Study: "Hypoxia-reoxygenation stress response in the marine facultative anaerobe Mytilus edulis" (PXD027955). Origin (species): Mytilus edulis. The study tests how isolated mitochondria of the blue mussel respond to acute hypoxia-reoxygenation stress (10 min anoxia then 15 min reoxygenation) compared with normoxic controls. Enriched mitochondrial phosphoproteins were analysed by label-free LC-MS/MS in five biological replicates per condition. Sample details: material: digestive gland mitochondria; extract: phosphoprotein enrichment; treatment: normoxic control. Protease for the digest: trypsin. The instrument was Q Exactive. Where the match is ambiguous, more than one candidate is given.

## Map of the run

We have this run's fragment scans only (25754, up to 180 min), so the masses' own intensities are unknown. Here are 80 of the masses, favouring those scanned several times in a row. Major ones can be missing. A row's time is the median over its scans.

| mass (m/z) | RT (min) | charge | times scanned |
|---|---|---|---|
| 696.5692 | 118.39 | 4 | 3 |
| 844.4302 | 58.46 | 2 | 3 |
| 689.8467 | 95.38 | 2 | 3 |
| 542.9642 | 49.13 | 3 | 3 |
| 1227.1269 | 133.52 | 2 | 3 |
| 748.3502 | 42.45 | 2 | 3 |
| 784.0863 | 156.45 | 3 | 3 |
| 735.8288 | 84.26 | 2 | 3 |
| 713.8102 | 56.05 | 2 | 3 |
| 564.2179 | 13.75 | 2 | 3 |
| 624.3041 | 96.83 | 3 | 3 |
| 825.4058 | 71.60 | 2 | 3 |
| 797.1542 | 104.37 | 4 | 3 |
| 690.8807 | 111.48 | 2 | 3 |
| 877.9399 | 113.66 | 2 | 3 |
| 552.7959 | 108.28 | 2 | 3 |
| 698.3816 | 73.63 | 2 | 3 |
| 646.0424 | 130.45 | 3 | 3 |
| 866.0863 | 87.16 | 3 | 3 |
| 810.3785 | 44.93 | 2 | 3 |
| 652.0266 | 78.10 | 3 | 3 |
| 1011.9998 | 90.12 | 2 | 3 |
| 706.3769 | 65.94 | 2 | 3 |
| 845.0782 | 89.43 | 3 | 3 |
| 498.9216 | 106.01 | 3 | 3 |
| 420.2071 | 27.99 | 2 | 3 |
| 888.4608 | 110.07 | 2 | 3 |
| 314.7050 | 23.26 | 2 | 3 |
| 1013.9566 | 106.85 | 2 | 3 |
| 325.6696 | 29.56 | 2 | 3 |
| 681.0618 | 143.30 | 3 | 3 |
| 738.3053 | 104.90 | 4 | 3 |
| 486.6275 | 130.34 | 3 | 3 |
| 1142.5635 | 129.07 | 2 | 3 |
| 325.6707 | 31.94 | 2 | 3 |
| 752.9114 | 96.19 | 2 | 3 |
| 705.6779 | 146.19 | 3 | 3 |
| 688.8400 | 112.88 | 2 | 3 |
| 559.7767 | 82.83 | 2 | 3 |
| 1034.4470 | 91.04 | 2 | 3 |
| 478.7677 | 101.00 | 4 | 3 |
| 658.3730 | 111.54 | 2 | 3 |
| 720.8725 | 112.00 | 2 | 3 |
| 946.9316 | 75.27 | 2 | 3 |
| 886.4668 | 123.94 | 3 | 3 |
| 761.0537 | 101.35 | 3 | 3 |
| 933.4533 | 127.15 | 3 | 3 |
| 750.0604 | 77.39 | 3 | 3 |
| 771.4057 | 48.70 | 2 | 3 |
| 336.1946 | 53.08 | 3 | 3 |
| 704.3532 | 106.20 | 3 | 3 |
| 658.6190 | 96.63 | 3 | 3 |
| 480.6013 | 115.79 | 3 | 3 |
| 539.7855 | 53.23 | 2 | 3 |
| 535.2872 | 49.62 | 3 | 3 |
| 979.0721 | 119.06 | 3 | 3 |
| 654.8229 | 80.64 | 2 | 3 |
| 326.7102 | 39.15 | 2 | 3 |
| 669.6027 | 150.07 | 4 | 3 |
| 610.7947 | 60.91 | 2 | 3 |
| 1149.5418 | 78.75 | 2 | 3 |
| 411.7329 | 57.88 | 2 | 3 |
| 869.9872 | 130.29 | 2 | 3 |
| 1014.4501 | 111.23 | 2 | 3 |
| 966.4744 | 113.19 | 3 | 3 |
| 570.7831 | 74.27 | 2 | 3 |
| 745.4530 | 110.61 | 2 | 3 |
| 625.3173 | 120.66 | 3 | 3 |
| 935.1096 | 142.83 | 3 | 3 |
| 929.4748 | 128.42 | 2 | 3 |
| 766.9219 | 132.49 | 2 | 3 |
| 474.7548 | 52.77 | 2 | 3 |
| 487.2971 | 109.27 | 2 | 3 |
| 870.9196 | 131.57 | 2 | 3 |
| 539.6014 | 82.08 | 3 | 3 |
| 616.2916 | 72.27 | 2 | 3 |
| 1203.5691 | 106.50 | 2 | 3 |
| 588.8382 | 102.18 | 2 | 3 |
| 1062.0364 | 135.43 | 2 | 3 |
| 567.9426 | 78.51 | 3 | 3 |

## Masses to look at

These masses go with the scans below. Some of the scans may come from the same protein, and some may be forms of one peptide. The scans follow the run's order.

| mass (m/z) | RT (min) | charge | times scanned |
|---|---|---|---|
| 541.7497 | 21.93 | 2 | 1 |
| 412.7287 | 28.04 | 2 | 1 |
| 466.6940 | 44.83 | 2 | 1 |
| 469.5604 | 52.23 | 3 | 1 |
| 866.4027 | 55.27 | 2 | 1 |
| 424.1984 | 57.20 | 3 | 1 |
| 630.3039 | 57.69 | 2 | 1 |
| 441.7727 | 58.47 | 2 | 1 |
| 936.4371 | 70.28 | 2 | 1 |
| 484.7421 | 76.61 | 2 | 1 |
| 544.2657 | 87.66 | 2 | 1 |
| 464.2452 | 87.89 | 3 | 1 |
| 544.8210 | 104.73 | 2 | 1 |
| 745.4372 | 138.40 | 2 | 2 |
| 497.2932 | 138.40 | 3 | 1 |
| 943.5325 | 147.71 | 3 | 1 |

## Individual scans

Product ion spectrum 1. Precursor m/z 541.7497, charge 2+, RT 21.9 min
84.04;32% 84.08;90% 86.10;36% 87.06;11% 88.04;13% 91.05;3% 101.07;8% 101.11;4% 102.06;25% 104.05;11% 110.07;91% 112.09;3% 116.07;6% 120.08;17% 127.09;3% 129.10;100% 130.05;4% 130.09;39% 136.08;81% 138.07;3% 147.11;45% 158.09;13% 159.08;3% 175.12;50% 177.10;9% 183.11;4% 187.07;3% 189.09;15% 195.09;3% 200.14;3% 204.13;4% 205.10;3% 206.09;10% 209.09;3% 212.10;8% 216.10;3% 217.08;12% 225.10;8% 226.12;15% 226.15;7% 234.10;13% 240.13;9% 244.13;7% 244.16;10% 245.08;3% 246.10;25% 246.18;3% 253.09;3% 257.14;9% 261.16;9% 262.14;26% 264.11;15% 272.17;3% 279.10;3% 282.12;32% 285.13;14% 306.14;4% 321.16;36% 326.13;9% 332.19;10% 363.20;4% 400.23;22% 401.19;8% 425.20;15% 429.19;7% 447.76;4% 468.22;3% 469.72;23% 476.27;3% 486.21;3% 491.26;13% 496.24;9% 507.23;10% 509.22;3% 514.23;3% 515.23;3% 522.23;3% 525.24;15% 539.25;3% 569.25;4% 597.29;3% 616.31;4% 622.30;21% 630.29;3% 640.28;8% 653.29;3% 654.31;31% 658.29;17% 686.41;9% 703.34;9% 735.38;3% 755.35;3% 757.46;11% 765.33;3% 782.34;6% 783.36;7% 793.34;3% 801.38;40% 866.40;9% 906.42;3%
Likeliest peptide: GSHFGTAYDK (prob. 99%)
From: Peptidase M28 domain-containing protein (MEDL_18394, A0A8S3R3M9)
Peaks accounted for:
| m/z | ion |
|---|---|
| 84.08 | imm K-NH3 |
| 88.04 | imm D |
| 101.11 | imm K |
| 110.07 | imm H |
| 120.08 | imm F |
| 129.10 | y1-H2O |
| 130.09 | y1-NH3 |
| 136.08 | imm Y |
| 147.11 | y1 |
| 244.13 | y2-H2O |
| 262.14 | y2 |
| 264.11 | b3-H2O |
| 282.12 | b3 |
| 306.14 | internal FGT |
| 401.19 | y7^2+ |
| 425.20 | y3 |
| 429.19 | b4 |
| 469.72 | y8^2+ |
| 486.21 | b5 |
| 496.24 | y4 |
| 569.25 | b6-H2O |
| 597.29 | y5 |
| 630.29 | a7 |
| 640.28 | b7-H2O |
| 654.31 | y6 |
| 658.29 | b7 |
| 783.36 | y7-H2O |
| 801.38 | y7 |
Probably mixed in: MGHAGAIIAGGK (2+), giving y2 204.13, y3 261.16, b3 326.13, y4 332.19, y8 686.41, y9 757.46

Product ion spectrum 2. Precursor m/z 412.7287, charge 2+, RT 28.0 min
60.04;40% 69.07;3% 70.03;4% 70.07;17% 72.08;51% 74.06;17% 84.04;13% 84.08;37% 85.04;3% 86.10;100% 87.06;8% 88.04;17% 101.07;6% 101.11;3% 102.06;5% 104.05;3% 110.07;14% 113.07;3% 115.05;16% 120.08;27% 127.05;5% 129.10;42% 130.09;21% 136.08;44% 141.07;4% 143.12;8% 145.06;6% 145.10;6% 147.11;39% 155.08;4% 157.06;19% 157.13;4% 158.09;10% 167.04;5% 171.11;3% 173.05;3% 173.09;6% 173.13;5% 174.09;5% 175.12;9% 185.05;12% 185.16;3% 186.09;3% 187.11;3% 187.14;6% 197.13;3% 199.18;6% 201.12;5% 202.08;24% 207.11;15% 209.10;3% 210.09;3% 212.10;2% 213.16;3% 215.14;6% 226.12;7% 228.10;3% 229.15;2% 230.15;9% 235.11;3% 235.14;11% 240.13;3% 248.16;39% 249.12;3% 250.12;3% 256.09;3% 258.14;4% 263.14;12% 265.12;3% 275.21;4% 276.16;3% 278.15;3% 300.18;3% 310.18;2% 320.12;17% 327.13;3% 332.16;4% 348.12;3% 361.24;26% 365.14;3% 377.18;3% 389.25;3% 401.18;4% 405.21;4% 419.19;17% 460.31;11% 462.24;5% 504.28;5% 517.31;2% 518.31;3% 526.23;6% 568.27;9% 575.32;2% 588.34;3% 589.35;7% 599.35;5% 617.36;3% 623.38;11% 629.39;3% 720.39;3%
Likeliest peptide: SNYVITK (prob. 99%)
From: E1.1.1.30 (MEDL_68686, A0A8S3VPX5)
Peaks accounted for:
| m/z | ion |
|---|---|
| 60.04 | a1 |
| 72.08 | imm V |
| 74.06 | imm T |
| 84.08 | imm K-NH3 |
| 86.10 | imm L/I |
| 87.06 | imm N |
| 101.11 | imm K |
| 129.10 | y1-H2O |
| 130.09 | y1-NH3 |
| 136.08 | imm Y |
| 147.11 | y1 |
| 174.09 | a2 |
| 185.05 | b2-NH3 |
| 185.16 | internal VI-CO |
| 187.14 | internal IT-CO |
| 197.13 | internal IT-H2O |
| 202.08 | b2 |
| 213.16 | internal VI |
| 215.14 | internal IT |
| 230.15 | y2-H2O |
| 235.14 | internal YV-CO |
| 248.16 | y2 |
| 263.14 | internal YV |
| 348.12 | b3-NH3 |
| 361.24 | y3 |
| 365.14 | b3 |
| 377.18 | internal NYV |
| 460.31 | y4 |
| 623.38 | y5 |
| 720.39 | y6-NH3 |

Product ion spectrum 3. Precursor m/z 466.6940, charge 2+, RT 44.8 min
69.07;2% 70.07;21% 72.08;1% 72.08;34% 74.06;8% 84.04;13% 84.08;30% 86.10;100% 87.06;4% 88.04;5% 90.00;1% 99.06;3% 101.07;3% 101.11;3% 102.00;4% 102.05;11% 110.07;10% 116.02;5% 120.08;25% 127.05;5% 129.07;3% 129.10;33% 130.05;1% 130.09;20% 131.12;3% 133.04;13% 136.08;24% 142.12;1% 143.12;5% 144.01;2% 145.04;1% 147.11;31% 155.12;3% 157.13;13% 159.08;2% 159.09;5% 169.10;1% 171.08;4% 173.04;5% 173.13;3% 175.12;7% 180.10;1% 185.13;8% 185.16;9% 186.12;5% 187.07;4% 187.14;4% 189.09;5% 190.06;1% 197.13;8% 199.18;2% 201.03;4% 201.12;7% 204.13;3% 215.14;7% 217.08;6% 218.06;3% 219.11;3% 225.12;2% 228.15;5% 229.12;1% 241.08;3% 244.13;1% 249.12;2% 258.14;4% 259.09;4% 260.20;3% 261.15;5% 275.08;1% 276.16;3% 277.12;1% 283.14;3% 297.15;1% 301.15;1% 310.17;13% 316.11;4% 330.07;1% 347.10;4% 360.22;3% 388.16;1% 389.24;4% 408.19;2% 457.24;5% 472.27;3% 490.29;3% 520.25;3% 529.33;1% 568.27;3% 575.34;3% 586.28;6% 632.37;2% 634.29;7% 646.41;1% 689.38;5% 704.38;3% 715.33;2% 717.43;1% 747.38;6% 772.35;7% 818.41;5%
Likeliest peptide: C[Carbamidomethyl]GEEFYK (prob. 99%)
From: PACSIN (MEDL_31775, A0A8S3SMM5)
Peaks accounted for:
| m/z | ion |
|---|---|
| 84.04 | imm E-H2O |
| 84.08 | imm K-NH3 |
| 101.11 | imm K |
| 102.05 | imm E |
| 120.08 | imm F |
| 129.10 | y1-H2O |
| 130.09 | y1-NH3 |
| 133.04 | a1 |
| 136.08 | imm Y |
| 147.11 | y1 |
| 190.06 | a2 |
| 218.06 | b2 |
| 310.17 | y2 |
| 316.11 | internal GEE |
| 347.10 | b3 |
| 457.24 | y3 |
| 568.27 | y4-H2O |
| 586.28 | y4 |
| 715.33 | y5 |
| 772.35 | y6 |

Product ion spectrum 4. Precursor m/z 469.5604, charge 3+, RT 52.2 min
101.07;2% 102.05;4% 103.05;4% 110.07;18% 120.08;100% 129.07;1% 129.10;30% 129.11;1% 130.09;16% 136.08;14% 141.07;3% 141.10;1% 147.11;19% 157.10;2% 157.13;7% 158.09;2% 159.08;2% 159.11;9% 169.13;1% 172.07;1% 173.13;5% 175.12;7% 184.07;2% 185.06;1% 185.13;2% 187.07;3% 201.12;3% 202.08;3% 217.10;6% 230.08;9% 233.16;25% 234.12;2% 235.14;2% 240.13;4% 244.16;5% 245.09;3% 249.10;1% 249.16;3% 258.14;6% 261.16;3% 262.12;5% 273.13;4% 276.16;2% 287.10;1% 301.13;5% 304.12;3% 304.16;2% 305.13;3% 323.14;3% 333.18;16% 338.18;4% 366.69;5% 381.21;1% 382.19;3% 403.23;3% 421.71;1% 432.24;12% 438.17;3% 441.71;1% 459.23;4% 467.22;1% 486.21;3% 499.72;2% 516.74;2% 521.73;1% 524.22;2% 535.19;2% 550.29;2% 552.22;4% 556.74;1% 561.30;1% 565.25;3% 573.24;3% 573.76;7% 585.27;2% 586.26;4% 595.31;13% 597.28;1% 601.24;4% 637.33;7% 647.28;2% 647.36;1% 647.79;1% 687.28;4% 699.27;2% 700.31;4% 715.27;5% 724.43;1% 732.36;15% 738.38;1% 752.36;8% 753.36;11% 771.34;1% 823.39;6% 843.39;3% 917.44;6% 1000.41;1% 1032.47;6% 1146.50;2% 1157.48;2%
Likeliest peptide: LFNDGQHYVGEK (prob. 99%)
From: Beta-chimaerin (MEDL_15846, A0A8S3R277)
Peaks accounted for:
| m/z | ion |
|---|---|
| 101.07 | imm Q |
| 102.05 | imm E |
| 110.07 | imm H |
| 120.08 | imm F |
| 129.10 | y1-H2O |
| 130.09 | y1-NH3 |
| 136.08 | imm Y |
| 147.11 | y1 |
| 157.10 | internal VG |
| 159.08 | internal GE-CO |
| 187.07 | internal GE |
| 202.08 | internal ND-CO |
| 230.08 | internal ND |
| 233.16 | a2 |
| 234.12 | internal FN-CO |
| 258.14 | y2-H2O |
| 261.16 | b2 |
| 262.12 | internal FN |
| 273.13 | internal HY-CO |
| 276.16 | y2 |
| 287.10 | internal NDG |
| 301.13 | internal HY |
| 323.14 | internal GQH |
| 333.18 | y3 |
| 366.69 | y6^2+ |
| 421.71 | y7-H2O^2+ |
| 432.24 | y4 |
| 438.17 | internal DGQH |
| 459.23 | y8^2+ |
| 486.21 | internal GQHY |
| 516.74 | y9^2+ |
| 565.25 | y10-NH3^2+ |
| 573.76 | y10^2+ |
| 595.31 | y5 |
| 732.36 | y6 |
| 843.39 | y7-NH3 |
| 917.44 | y8 |
| 1032.47 | y9 |
| 1146.50 | y10 |

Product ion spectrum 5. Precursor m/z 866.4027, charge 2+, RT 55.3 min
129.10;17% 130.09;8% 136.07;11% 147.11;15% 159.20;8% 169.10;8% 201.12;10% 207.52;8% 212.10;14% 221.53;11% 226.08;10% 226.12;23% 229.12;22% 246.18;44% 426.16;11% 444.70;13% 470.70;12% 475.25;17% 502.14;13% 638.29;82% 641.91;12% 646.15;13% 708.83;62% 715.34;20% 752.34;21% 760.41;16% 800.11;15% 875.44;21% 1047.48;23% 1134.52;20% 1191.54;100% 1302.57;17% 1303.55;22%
Likeliest peptide: VESPQGSGDDTALNDVK (prob. 99%)
From: Vitelline membrane outer layer protein 1 (MEDL_54373, A0A8S3U8P9)
Peaks accounted for:
| m/z | ion |
|---|---|
| 129.10 | y1-H2O |
| 130.09 | y1-NH3 |
| 147.11 | y1 |
| 201.12 | a2 |
| 226.12 | internal PQ |
| 229.12 | b2 |
| 246.18 | y2 |
| 475.25 | y4 |
| 708.83 | y14^2+ |
| 752.34 | y15^2+ |
| 760.41 | y7 |
| 875.44 | y8 |
| 1047.48 | y10 |
| 1134.52 | y11 |
| 1191.54 | y12 |
| 1302.57 | y13-NH3 |

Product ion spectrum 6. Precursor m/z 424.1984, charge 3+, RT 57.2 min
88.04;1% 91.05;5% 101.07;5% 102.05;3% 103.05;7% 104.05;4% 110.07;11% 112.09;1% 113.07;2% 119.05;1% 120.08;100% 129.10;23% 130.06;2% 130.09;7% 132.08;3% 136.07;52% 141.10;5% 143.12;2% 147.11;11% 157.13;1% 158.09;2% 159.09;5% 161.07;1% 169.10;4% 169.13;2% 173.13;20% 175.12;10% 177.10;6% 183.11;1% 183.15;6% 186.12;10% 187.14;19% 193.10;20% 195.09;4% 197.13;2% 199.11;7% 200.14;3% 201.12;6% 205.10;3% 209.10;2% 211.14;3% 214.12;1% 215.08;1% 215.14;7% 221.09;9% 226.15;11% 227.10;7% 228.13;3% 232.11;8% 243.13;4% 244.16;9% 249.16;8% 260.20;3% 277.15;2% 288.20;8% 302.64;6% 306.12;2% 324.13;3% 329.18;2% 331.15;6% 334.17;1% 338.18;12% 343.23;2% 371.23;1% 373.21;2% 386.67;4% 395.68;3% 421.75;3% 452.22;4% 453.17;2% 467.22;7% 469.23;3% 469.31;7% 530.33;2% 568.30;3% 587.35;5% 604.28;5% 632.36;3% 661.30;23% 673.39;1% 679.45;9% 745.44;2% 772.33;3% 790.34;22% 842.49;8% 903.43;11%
Likeliest peptide: FGYLEGHEYR (prob. 99%)
From: Non-lysosomal glucosylceramidase (MEDL_4566, A0A8S3Q1Q2)
Peaks accounted for:
| m/z | ion |
|---|---|
| 102.05 | imm E |
| 110.07 | imm H |
| 112.09 | imm R-NH3 |
| 120.08 | imm F |
| 136.07 | imm Y |
| 158.09 | y1-NH3 |
| 175.12 | y1 |
| 177.10 | a2 |
| 193.10 | internal GY-CO |
| 195.09 | internal GH |
| 205.10 | b2 |
| 221.09 | internal GY |
| 243.13 | internal LE |
| 249.16 | internal YL-CO |
| 277.15 | internal YL |
| 302.64 | y4^2+ |
| 306.12 | internal EGH-H2O |
| 324.13 | internal EGH |
| 331.15 | y5^2+ |
| 334.17 | internal GYL |
| 338.18 | y2 |
| 386.67 | y6-H2O^2+ |
| 395.68 | y6^2+ |
| 452.22 | y7^2+ |
| 467.22 | y3 |
| 604.28 | y4 |
| 661.30 | y5 |
| 772.33 | y6-H2O |
| 790.34 | y6 |
| 903.43 | y7 |
Probably mixed in: TLNVPLEEVKK (3+), giving y1 147.11, b2 215.14, b3 329.18, y5 632.36, y6 745.44, y7 842.49

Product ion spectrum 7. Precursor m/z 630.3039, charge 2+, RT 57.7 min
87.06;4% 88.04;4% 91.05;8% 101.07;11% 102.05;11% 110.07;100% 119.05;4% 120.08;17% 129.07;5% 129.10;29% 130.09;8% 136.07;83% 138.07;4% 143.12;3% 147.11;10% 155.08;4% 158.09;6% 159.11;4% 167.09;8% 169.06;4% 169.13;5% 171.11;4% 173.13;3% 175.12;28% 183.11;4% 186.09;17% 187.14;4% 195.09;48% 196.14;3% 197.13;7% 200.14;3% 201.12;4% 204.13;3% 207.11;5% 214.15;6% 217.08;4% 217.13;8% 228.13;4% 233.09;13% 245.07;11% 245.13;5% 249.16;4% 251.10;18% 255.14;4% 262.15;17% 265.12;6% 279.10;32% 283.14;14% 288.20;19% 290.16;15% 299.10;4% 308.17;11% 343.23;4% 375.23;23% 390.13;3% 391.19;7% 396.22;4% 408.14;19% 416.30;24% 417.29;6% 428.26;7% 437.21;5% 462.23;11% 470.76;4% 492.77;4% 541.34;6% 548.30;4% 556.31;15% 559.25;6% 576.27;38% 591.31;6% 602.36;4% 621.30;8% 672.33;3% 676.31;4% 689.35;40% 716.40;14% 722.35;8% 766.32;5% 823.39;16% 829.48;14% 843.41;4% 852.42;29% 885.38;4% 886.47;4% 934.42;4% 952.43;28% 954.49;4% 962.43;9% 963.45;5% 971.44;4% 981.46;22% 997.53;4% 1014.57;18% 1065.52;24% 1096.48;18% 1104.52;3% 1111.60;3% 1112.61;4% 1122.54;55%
Likeliest peptide: HGIETMTDSLR (prob. 99%)
From: E1.1.1.30 (MEDL_68686, A0A8S3VPX5)
Peaks accounted for:
| m/z | ion |
|---|---|
| 88.04 | imm D |
| 102.05 | imm E |
| 110.07 | imm H |
| 158.09 | y1-NH3 |
| 167.09 | a2 |
| 175.12 | y1 |
| 195.09 | b2 |
| 288.20 | y2 |
| 290.16 | b3-H2O |
| 308.17 | b3 |
| 375.23 | y3 |
| 437.21 | b4 |
| 591.31 | y5 |
| 621.30 | prec-H2O^2+ |
| 722.35 | y6 |
| 823.39 | y7 |
| 885.38 | b8 |
| 934.42 | y8-H2O |
| 952.43 | y8 |
| 1065.52 | y9 |
| 1104.52 | y10-H2O |
| 1122.54 | y10 |
Probably mixed in: YDEYLNAESR (2+), giving y2 262.15, b2 279.10, y3 391.19, b3 408.14, y4 462.23, y5 576.27, y6 689.35, y7 852.42, y8 981.46, y9 1096.48

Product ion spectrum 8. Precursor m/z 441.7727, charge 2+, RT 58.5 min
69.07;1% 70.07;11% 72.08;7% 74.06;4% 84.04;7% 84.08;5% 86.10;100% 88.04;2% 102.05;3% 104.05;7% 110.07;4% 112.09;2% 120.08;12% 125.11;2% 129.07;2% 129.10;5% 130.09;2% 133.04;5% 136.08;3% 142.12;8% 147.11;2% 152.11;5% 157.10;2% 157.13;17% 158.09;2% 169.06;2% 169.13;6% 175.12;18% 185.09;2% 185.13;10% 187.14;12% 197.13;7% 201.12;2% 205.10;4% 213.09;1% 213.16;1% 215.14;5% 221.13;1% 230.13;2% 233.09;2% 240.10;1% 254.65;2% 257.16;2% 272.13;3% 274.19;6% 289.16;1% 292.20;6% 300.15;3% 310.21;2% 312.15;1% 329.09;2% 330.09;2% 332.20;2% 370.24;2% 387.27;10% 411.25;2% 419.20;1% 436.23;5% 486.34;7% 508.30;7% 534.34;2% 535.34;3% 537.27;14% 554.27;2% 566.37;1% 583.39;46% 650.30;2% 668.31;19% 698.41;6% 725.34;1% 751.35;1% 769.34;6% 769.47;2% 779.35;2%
Likeliest peptide: LADPVLVR (prob. 99%)
From: PACSIN (MEDL_31775, A0A8S3SMM5)
Peaks accounted for:
| m/z | ion |
|---|---|
| 70.07 | imm P |
| 72.08 | imm V |
| 86.10 | imm L/I |
| 88.04 | imm D |
| 112.09 | imm R-NH3 |
| 157.13 | a2 |
| 158.09 | y1-NH3 |
| 169.13 | internal PV-CO |
| 175.12 | y1 |
| 185.09 | internal DP-CO |
| 185.13 | b2 |
| 197.13 | internal PV |
| 213.09 | internal DP |
| 213.16 | internal VL |
| 257.16 | y2-NH3 |
| 274.19 | y2 |
| 292.20 | y5^2+ |
| 300.15 | b3 |
| 310.21 | internal PVL |
| 370.24 | y3-NH3 |
| 387.27 | y3 |
| 486.34 | y4 |
| 566.37 | y5-NH3 |
| 583.39 | y5 |
| 698.41 | y6 |

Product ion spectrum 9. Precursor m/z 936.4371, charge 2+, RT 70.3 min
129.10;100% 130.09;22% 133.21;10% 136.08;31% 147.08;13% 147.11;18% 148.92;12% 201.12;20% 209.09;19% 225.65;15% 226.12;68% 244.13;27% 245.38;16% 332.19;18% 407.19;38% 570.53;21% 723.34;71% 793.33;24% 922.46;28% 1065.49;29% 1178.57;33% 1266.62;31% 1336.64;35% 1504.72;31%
Likeliest peptide: DKYEASLNDINNYNAK (prob. 99%)
From: PACSIN (MEDL_31775, A0A8S3SMM5)
Peaks accounted for:
| m/z | ion |
|---|---|
| 129.10 | y1-H2O |
| 130.09 | y1-NH3 |
| 136.08 | imm Y |
| 147.11 | y1 |
| 201.12 | y2-NH3 |
| 226.12 | b2-H2O |
| 244.13 | b2 |
| 332.19 | y3 |
| 407.19 | b3 |
| 723.34 | y6 |
| 1065.49 | y9 |
| 1178.57 | y10 |
| 1336.64 | y12 |

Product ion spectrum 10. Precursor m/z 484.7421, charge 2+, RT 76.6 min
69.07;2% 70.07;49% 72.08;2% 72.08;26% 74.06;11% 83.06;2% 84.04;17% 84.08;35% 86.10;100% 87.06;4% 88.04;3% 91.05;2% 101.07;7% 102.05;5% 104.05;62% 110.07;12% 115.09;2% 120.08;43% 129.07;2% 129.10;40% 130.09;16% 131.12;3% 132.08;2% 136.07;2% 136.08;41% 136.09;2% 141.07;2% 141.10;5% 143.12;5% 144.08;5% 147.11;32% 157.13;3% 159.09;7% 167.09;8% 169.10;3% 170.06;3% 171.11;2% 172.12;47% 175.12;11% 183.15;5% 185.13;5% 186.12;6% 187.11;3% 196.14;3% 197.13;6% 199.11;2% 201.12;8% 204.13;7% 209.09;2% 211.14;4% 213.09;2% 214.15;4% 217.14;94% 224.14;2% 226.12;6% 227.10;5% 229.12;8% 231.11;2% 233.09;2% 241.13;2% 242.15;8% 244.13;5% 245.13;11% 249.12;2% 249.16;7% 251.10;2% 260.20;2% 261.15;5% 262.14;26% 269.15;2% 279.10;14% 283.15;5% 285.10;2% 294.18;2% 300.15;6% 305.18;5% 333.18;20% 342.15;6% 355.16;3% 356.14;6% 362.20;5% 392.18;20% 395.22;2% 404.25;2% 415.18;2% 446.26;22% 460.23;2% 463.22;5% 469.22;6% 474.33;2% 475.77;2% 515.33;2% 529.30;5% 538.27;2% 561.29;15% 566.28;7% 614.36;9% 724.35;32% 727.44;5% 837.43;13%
Likeliest peptide: MLYDLADK (prob. 99%)
From: FixB (MEDL_53655, A0A8S3U590)
Peaks accounted for:
| m/z | ion |
|---|---|
| 84.08 | imm K-NH3 |
| 86.10 | imm L/I |
| 88.04 | imm D |
| 104.05 | imm M |
| 129.10 | y1-H2O |
| 130.09 | y1-NH3 |
| 136.08 | imm Y |
| 147.11 | y1 |
| 157.13 | internal LA-CO |
| 185.13 | internal LA |
| 201.12 | internal DL-CO |
| 217.14 | a2 |
| 229.12 | internal DL |
| 244.13 | y2-H2O |
| 245.13 | b2 |
| 251.10 | internal YD-CO |
| 262.14 | y2 |
| 279.10 | internal YD |
| 300.15 | internal DLA |
| 333.18 | y3 |
| 392.18 | internal LYD |
| 415.18 | internal DLAD |
| 446.26 | y4 |
| 463.22 | internal YDLA |
| 561.29 | y5 |
| 724.35 | y6 |
| 837.43 | y7 |

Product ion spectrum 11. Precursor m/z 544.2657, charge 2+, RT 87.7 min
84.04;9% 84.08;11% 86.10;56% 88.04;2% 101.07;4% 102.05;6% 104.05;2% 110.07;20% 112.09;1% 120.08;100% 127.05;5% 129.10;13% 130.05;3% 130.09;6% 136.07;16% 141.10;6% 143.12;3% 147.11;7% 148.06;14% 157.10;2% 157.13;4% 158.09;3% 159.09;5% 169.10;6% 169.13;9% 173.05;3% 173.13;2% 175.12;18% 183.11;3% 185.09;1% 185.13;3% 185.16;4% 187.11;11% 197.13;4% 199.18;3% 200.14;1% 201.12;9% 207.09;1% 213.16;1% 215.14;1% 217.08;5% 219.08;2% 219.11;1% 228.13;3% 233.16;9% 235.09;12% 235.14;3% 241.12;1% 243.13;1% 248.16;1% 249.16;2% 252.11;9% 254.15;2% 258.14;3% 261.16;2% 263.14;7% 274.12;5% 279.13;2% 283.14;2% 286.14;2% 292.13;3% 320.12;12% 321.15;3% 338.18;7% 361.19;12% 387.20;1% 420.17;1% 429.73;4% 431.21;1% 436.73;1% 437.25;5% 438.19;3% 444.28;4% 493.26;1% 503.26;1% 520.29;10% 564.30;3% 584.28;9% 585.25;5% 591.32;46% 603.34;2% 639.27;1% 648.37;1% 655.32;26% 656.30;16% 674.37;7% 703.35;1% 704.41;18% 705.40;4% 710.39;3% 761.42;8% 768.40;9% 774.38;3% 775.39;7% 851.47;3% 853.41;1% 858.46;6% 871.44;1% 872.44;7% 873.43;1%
Likeliest peptide: GDFLAM[Oxidation]VYR (prob. 99%)
From: Peptidase M28 domain-containing protein (MEDL_18394, A0A8S3R3M9)
Peaks accounted for:
| m/z | ion |
|---|---|
| 86.10 | imm L/I |
| 88.04 | imm D |
| 104.05 | imm M |
| 112.09 | imm R-NH3 |
| 120.08 | imm F |
| 136.07 | imm Y |
| 158.09 | y1-NH3 |
| 173.05 | b2 |
| 175.12 | y1 |
| 292.13 | a3 |
| 320.12 | b3 |
| 321.15 | y2-NH3 |
| 338.18 | y2 |
| 437.25 | y3 |
| 584.28 | y4 |
| 591.32 | y5-CH4SO |
| 655.32 | y5 |
| 768.40 | y6 |
| 851.47 | y7-CH4SO |

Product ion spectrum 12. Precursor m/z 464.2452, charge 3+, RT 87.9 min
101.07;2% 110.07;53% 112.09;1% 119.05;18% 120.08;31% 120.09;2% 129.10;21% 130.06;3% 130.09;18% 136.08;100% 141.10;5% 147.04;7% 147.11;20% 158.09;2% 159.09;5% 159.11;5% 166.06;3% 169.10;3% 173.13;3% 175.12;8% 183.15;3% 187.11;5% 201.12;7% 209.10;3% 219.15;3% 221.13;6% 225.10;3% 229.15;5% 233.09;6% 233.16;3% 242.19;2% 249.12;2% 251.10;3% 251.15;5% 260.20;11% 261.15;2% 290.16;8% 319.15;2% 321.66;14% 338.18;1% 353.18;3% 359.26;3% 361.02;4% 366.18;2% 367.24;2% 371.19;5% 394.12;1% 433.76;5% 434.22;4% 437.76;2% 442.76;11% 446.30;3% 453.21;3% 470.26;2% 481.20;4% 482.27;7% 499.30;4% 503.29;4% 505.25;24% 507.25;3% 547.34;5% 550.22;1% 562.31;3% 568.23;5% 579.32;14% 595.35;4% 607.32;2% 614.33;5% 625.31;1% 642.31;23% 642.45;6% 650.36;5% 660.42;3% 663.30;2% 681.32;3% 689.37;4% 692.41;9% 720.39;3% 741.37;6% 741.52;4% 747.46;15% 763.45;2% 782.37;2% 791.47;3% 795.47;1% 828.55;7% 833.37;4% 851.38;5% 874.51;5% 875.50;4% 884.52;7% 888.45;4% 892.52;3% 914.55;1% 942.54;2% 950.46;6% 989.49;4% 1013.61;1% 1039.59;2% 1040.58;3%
Likeliest peptide: YDDIHSLTSVLK (prob. 99%)
From: Beta-chimaerin (MEDL_15846, A0A8S3R277)
Peaks accounted for:
| m/z | ion |
|---|---|
| 110.07 | imm H |
| 129.10 | y1-H2O |
| 130.09 | y1-NH3 |
| 136.08 | imm Y |
| 147.11 | y1 |
| 242.19 | y2-H2O |
| 251.10 | a2 |
| 260.20 | y2 |
| 338.18 | internal IHS |
| 359.26 | y3 |
| 366.18 | internal DIH |
| 394.12 | b3 |
| 433.76 | y8-H2O^2+ |
| 442.76 | y8^2+ |
| 446.30 | y4 |
| 453.21 | internal DIHS |
| 481.20 | internal DDIH |
| 499.30 | y9^2+ |
| 547.34 | y5 |
| 614.33 | y11^2+ |
| 660.42 | y6 |
| 747.46 | y7 |
| 884.52 | y8 |

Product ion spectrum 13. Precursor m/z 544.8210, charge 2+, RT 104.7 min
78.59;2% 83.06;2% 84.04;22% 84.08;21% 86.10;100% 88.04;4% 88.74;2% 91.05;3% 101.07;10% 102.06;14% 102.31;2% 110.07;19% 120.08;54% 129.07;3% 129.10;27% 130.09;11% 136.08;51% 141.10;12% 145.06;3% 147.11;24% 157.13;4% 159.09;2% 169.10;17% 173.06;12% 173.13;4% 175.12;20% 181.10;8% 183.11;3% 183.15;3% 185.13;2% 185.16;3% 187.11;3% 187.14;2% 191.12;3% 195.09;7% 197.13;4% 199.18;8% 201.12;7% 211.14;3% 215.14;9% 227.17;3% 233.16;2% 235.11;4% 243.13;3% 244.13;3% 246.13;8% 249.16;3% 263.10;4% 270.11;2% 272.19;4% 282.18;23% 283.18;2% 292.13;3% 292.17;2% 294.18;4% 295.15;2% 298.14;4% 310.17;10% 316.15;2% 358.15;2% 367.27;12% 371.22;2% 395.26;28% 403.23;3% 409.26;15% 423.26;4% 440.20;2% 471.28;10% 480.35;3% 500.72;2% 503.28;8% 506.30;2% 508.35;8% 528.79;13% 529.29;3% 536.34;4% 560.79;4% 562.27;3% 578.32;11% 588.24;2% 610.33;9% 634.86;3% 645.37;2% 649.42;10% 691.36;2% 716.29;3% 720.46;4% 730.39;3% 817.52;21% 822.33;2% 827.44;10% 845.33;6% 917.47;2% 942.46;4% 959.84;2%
Likeliest peptide: DGVPALLIYK (prob. 99%)
From: Phosducin-like protein (MEDL_32070, A0A8S3SJN1)
Peaks accounted for:
| m/z | ion |
|---|---|
| 84.08 | imm K-NH3 |
| 86.10 | imm L/I |
| 88.04 | a1 |
| 129.10 | y1-H2O |
| 130.09 | y1-NH3 |
| 136.08 | imm Y |
| 145.06 | a2 |
| 147.11 | y1 |
| 173.06 | b2 |
| 244.13 | a3 |
| 282.18 | internal PAL |
| 292.17 | y2-H2O |
| 310.17 | y2 |
| 395.26 | internal PALL |
| 409.26 | y7^2+ |
| 423.26 | y3 |
| 508.35 | internal PALLI |
| 536.34 | y4 |
| 649.42 | y5 |
| 720.46 | y6 |
| 817.52 | y7 |

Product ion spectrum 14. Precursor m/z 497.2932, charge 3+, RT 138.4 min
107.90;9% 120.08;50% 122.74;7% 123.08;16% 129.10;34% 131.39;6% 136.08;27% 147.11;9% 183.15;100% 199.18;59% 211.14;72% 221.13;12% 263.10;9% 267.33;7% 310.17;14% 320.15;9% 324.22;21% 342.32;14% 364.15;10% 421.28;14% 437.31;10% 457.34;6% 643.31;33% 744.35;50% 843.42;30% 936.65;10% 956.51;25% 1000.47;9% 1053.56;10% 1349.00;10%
Likeliest peptide: LLPIPLVTFDAYK (prob. 90%); or LPLIPLVTFDAYK (prob. 5%)
The peaks leave doubt about the order of one residue pair.
From: Beta-chimaerin (MEDL_15846, A0A8S3R277)
Peaks accounted for, taking the likeliest candidate:
| m/z | ion |
|---|---|
| 120.08 | imm F |
| 129.10 | y1-H2O |
| 136.08 | imm Y |
| 147.11 | y1 |
| 183.15 | internal LP-CO |
| 199.18 | a2 |
| 211.14 | internal LP |
| 263.10 | internal FD |
| 310.17 | y2 |
| 324.22 | b3 |
| 364.15 | internal TFD |
| 421.28 | internal LPIP |
| 437.31 | b4 |
| 643.31 | y5 |
| 744.35 | y6 |
| 843.42 | y7 |
| 956.51 | y8 |
| 1053.56 | y9 |

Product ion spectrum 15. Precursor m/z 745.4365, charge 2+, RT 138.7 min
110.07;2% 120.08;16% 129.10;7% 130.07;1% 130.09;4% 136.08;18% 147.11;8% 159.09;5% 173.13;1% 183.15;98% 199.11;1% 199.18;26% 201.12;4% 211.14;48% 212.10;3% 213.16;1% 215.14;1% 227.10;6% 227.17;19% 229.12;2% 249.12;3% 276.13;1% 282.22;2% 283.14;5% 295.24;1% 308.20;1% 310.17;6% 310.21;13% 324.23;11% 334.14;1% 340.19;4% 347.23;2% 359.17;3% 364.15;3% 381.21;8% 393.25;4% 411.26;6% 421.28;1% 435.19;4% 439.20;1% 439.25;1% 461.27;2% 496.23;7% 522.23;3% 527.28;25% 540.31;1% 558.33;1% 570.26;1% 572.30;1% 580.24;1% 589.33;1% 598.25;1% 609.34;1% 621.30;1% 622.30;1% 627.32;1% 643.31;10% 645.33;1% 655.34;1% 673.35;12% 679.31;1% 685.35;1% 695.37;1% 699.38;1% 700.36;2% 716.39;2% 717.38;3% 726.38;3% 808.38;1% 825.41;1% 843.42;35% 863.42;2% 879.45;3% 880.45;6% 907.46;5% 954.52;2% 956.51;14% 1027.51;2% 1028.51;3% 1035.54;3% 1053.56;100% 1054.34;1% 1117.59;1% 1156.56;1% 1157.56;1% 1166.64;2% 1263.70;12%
Same neutral mass as scan 14, at another charge and at about the same time. Recurring here: that scan's b3, y1, y2, y5, y7, y8 and y9.
Likeliest peptide: LLPIPLVTFDAYK (prob. 99%)
From: Beta-chimaerin (MEDL_15846, A0A8S3R277)
Peaks accounted for:
| m/z | ion |
|---|---|
| 120.08 | imm F |
| 129.10 | y1-H2O |
| 130.09 | y1-NH3 |
| 136.08 | imm Y |
| 147.11 | y1 |
| 173.13 | internal VT-CO |
| 183.15 | internal LP-CO |
| 199.18 | a2 |
| 201.12 | internal VT |
| 211.14 | internal LP |
| 213.16 | internal LV |
| 227.17 | b2 |
| 249.12 | internal TF |
| 308.20 | internal PIP |
| 310.17 | y2 |
| 310.21 | internal PLV |
| 324.23 | b3 |
| 334.14 | internal FDA |
| 364.15 | internal TFD |
| 381.21 | y3 |
| 411.26 | internal PLVT |
| 421.28 | internal LPIP |
| 435.19 | internal TFDA |
| 461.27 | internal LVTF |
| 496.23 | y4 |
| 527.28 | y9^2+ |
| 558.33 | internal PLVTF |
| 643.31 | y5 |
| 673.35 | internal PLVTFD |
| 825.41 | y7-H2O |
| 843.42 | y7 |
| 956.51 | y8 |
| 1035.54 | y9-H2O |
| 1053.56 | y9 |
| 1166.64 | y10 |
| 1263.70 | y11 |

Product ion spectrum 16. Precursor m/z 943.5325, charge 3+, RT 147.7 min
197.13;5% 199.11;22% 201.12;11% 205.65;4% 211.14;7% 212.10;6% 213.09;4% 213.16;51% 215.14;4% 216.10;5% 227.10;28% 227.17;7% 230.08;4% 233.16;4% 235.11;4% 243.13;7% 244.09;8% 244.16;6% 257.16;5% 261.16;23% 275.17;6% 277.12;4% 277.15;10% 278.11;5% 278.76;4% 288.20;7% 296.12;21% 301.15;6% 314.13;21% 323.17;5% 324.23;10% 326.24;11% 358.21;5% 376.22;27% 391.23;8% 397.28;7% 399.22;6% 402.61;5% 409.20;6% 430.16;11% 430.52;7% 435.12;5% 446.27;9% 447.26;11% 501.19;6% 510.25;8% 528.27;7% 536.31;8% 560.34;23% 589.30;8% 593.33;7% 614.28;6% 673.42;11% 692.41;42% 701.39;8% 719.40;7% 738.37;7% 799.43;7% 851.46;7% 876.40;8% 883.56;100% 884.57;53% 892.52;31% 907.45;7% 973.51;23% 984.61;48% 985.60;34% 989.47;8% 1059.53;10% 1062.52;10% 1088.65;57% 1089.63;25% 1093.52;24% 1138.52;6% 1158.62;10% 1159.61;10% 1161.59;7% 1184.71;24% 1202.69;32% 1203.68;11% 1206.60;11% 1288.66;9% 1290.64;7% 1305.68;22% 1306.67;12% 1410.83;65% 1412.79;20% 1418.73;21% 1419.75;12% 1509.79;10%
Likeliest peptide: VLLADNEAFKGFLPESLTPLLLATQK (prob. 99%)
From: FixB (MEDL_53655, A0A8S3U590)
Peaks accounted for:
| m/z | ion |
|---|---|
| 213.16 | b2 |
| 257.16 | y2-H2O |
| 275.17 | y2 |
| 296.12 | internal PES-H2O |
| 301.15 | internal ATQ |
| 314.13 | internal PES |
| 324.23 | internal PLL |
| 326.24 | b3 |
| 358.21 | y3-H2O |
| 376.22 | y3 |
| 397.28 | b4 |
| 399.22 | internal SLTP |
| 430.16 | internal ADNE |
| 446.27 | internal KGFL |
| 447.26 | y4 |
| 528.27 | internal PESLT |
| 560.34 | y5 |
| 673.42 | y6 |
| 701.39 | b13-NH3^2+ |
| 738.37 | b7-NH3 |
| 883.56 | y8 |
| 973.51 | b9 |
| 984.61 | y9 |
| 1158.62 | b11 |
| 1184.71 | y11 |
| 1288.66 | b12-NH3 |
| 1305.68 | b12 |
| 1410.83 | y13 |

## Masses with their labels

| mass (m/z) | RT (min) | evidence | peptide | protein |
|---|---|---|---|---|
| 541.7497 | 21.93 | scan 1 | GSHFGTAYDK | Peptidase M28 domain-containing protein (A0A8S3R3M9) |
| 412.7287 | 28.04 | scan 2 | SNYVITK | E1.1.1.30 (A0A8S3VPX5) |
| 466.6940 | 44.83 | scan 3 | C[Carbamidomethyl]GEEFYK | PACSIN (A0A8S3SMM5) |
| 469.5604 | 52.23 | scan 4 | LFNDGQHYVGEK | Beta-chimaerin (A0A8S3R277) |
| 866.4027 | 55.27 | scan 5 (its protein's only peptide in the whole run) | VESPQGSGDDTALNDVK | Vitelline membrane outer layer protein 1 (A0A8S3U8P9) (rests on one peptide) |
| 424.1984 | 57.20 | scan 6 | FGYLEGHEYR | Non-lysosomal glucosylceramidase (A0A8S3Q1Q2) |
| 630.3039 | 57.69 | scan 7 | HGIETMTDSLR | E1.1.1.30 (A0A8S3VPX5) |
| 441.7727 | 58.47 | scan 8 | LADPVLVR | PACSIN (A0A8S3SMM5) |
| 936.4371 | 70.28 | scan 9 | DKYEASLNDINNYNAK | PACSIN (A0A8S3SMM5) |
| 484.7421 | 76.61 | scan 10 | MLYDLADK | FixB (A0A8S3U590) |
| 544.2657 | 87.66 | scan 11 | GDFLAM[Oxidation]VYR | Peptidase M28 domain-containing protein (A0A8S3R3M9) |
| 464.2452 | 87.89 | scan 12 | YDDIHSLTSVLK | Beta-chimaerin (A0A8S3R277) |
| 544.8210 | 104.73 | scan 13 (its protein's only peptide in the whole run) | DGVPALLIYK | Phosducin-like protein (A0A8S3SJN1) (rests on one peptide) |
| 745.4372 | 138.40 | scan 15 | LLPIPLVTFDAYK | Beta-chimaerin (A0A8S3R277) |
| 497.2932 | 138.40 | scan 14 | LLPIPLVTFDAYK | Beta-chimaerin (A0A8S3R277) |
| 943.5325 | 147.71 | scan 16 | VLLADNEAFKGFLPESLTPLLLATQK | FixB (A0A8S3U590) |

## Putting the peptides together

- Scans 1 and 11: 2 peptides of Peptidase M28 domain-containing protein (MEDL_18394, A0A8S3R3M9). These scans cover residues 92-101 and 216-224 of its 373 residues.
- Scans 2 and 7: 2 peptides of E1.1.1.30 (MEDL_68686, A0A8S3VPX5). These scans cover residues 143-160 of its 306 residues.
- Scans 3, 8 and 9: 3 peptides of PACSIN (MEDL_31775, A0A8S3SMM5). These scans cover residues 195-210, 517-524 and 541-547 of its 580 residues.
- Scans 4, 12, 14 and 15: 3 peptides of Beta-chimaerin (MEDL_15846, A0A8S3R277). These scans cover residues 117-128, 356-367 and 372-384 of its 502 residues.
- Scans 10 and 16: 2 peptides of FixB (MEDL_53655, A0A8S3U590). These scans cover residues 78-103 and 219-226 of its 417 residues.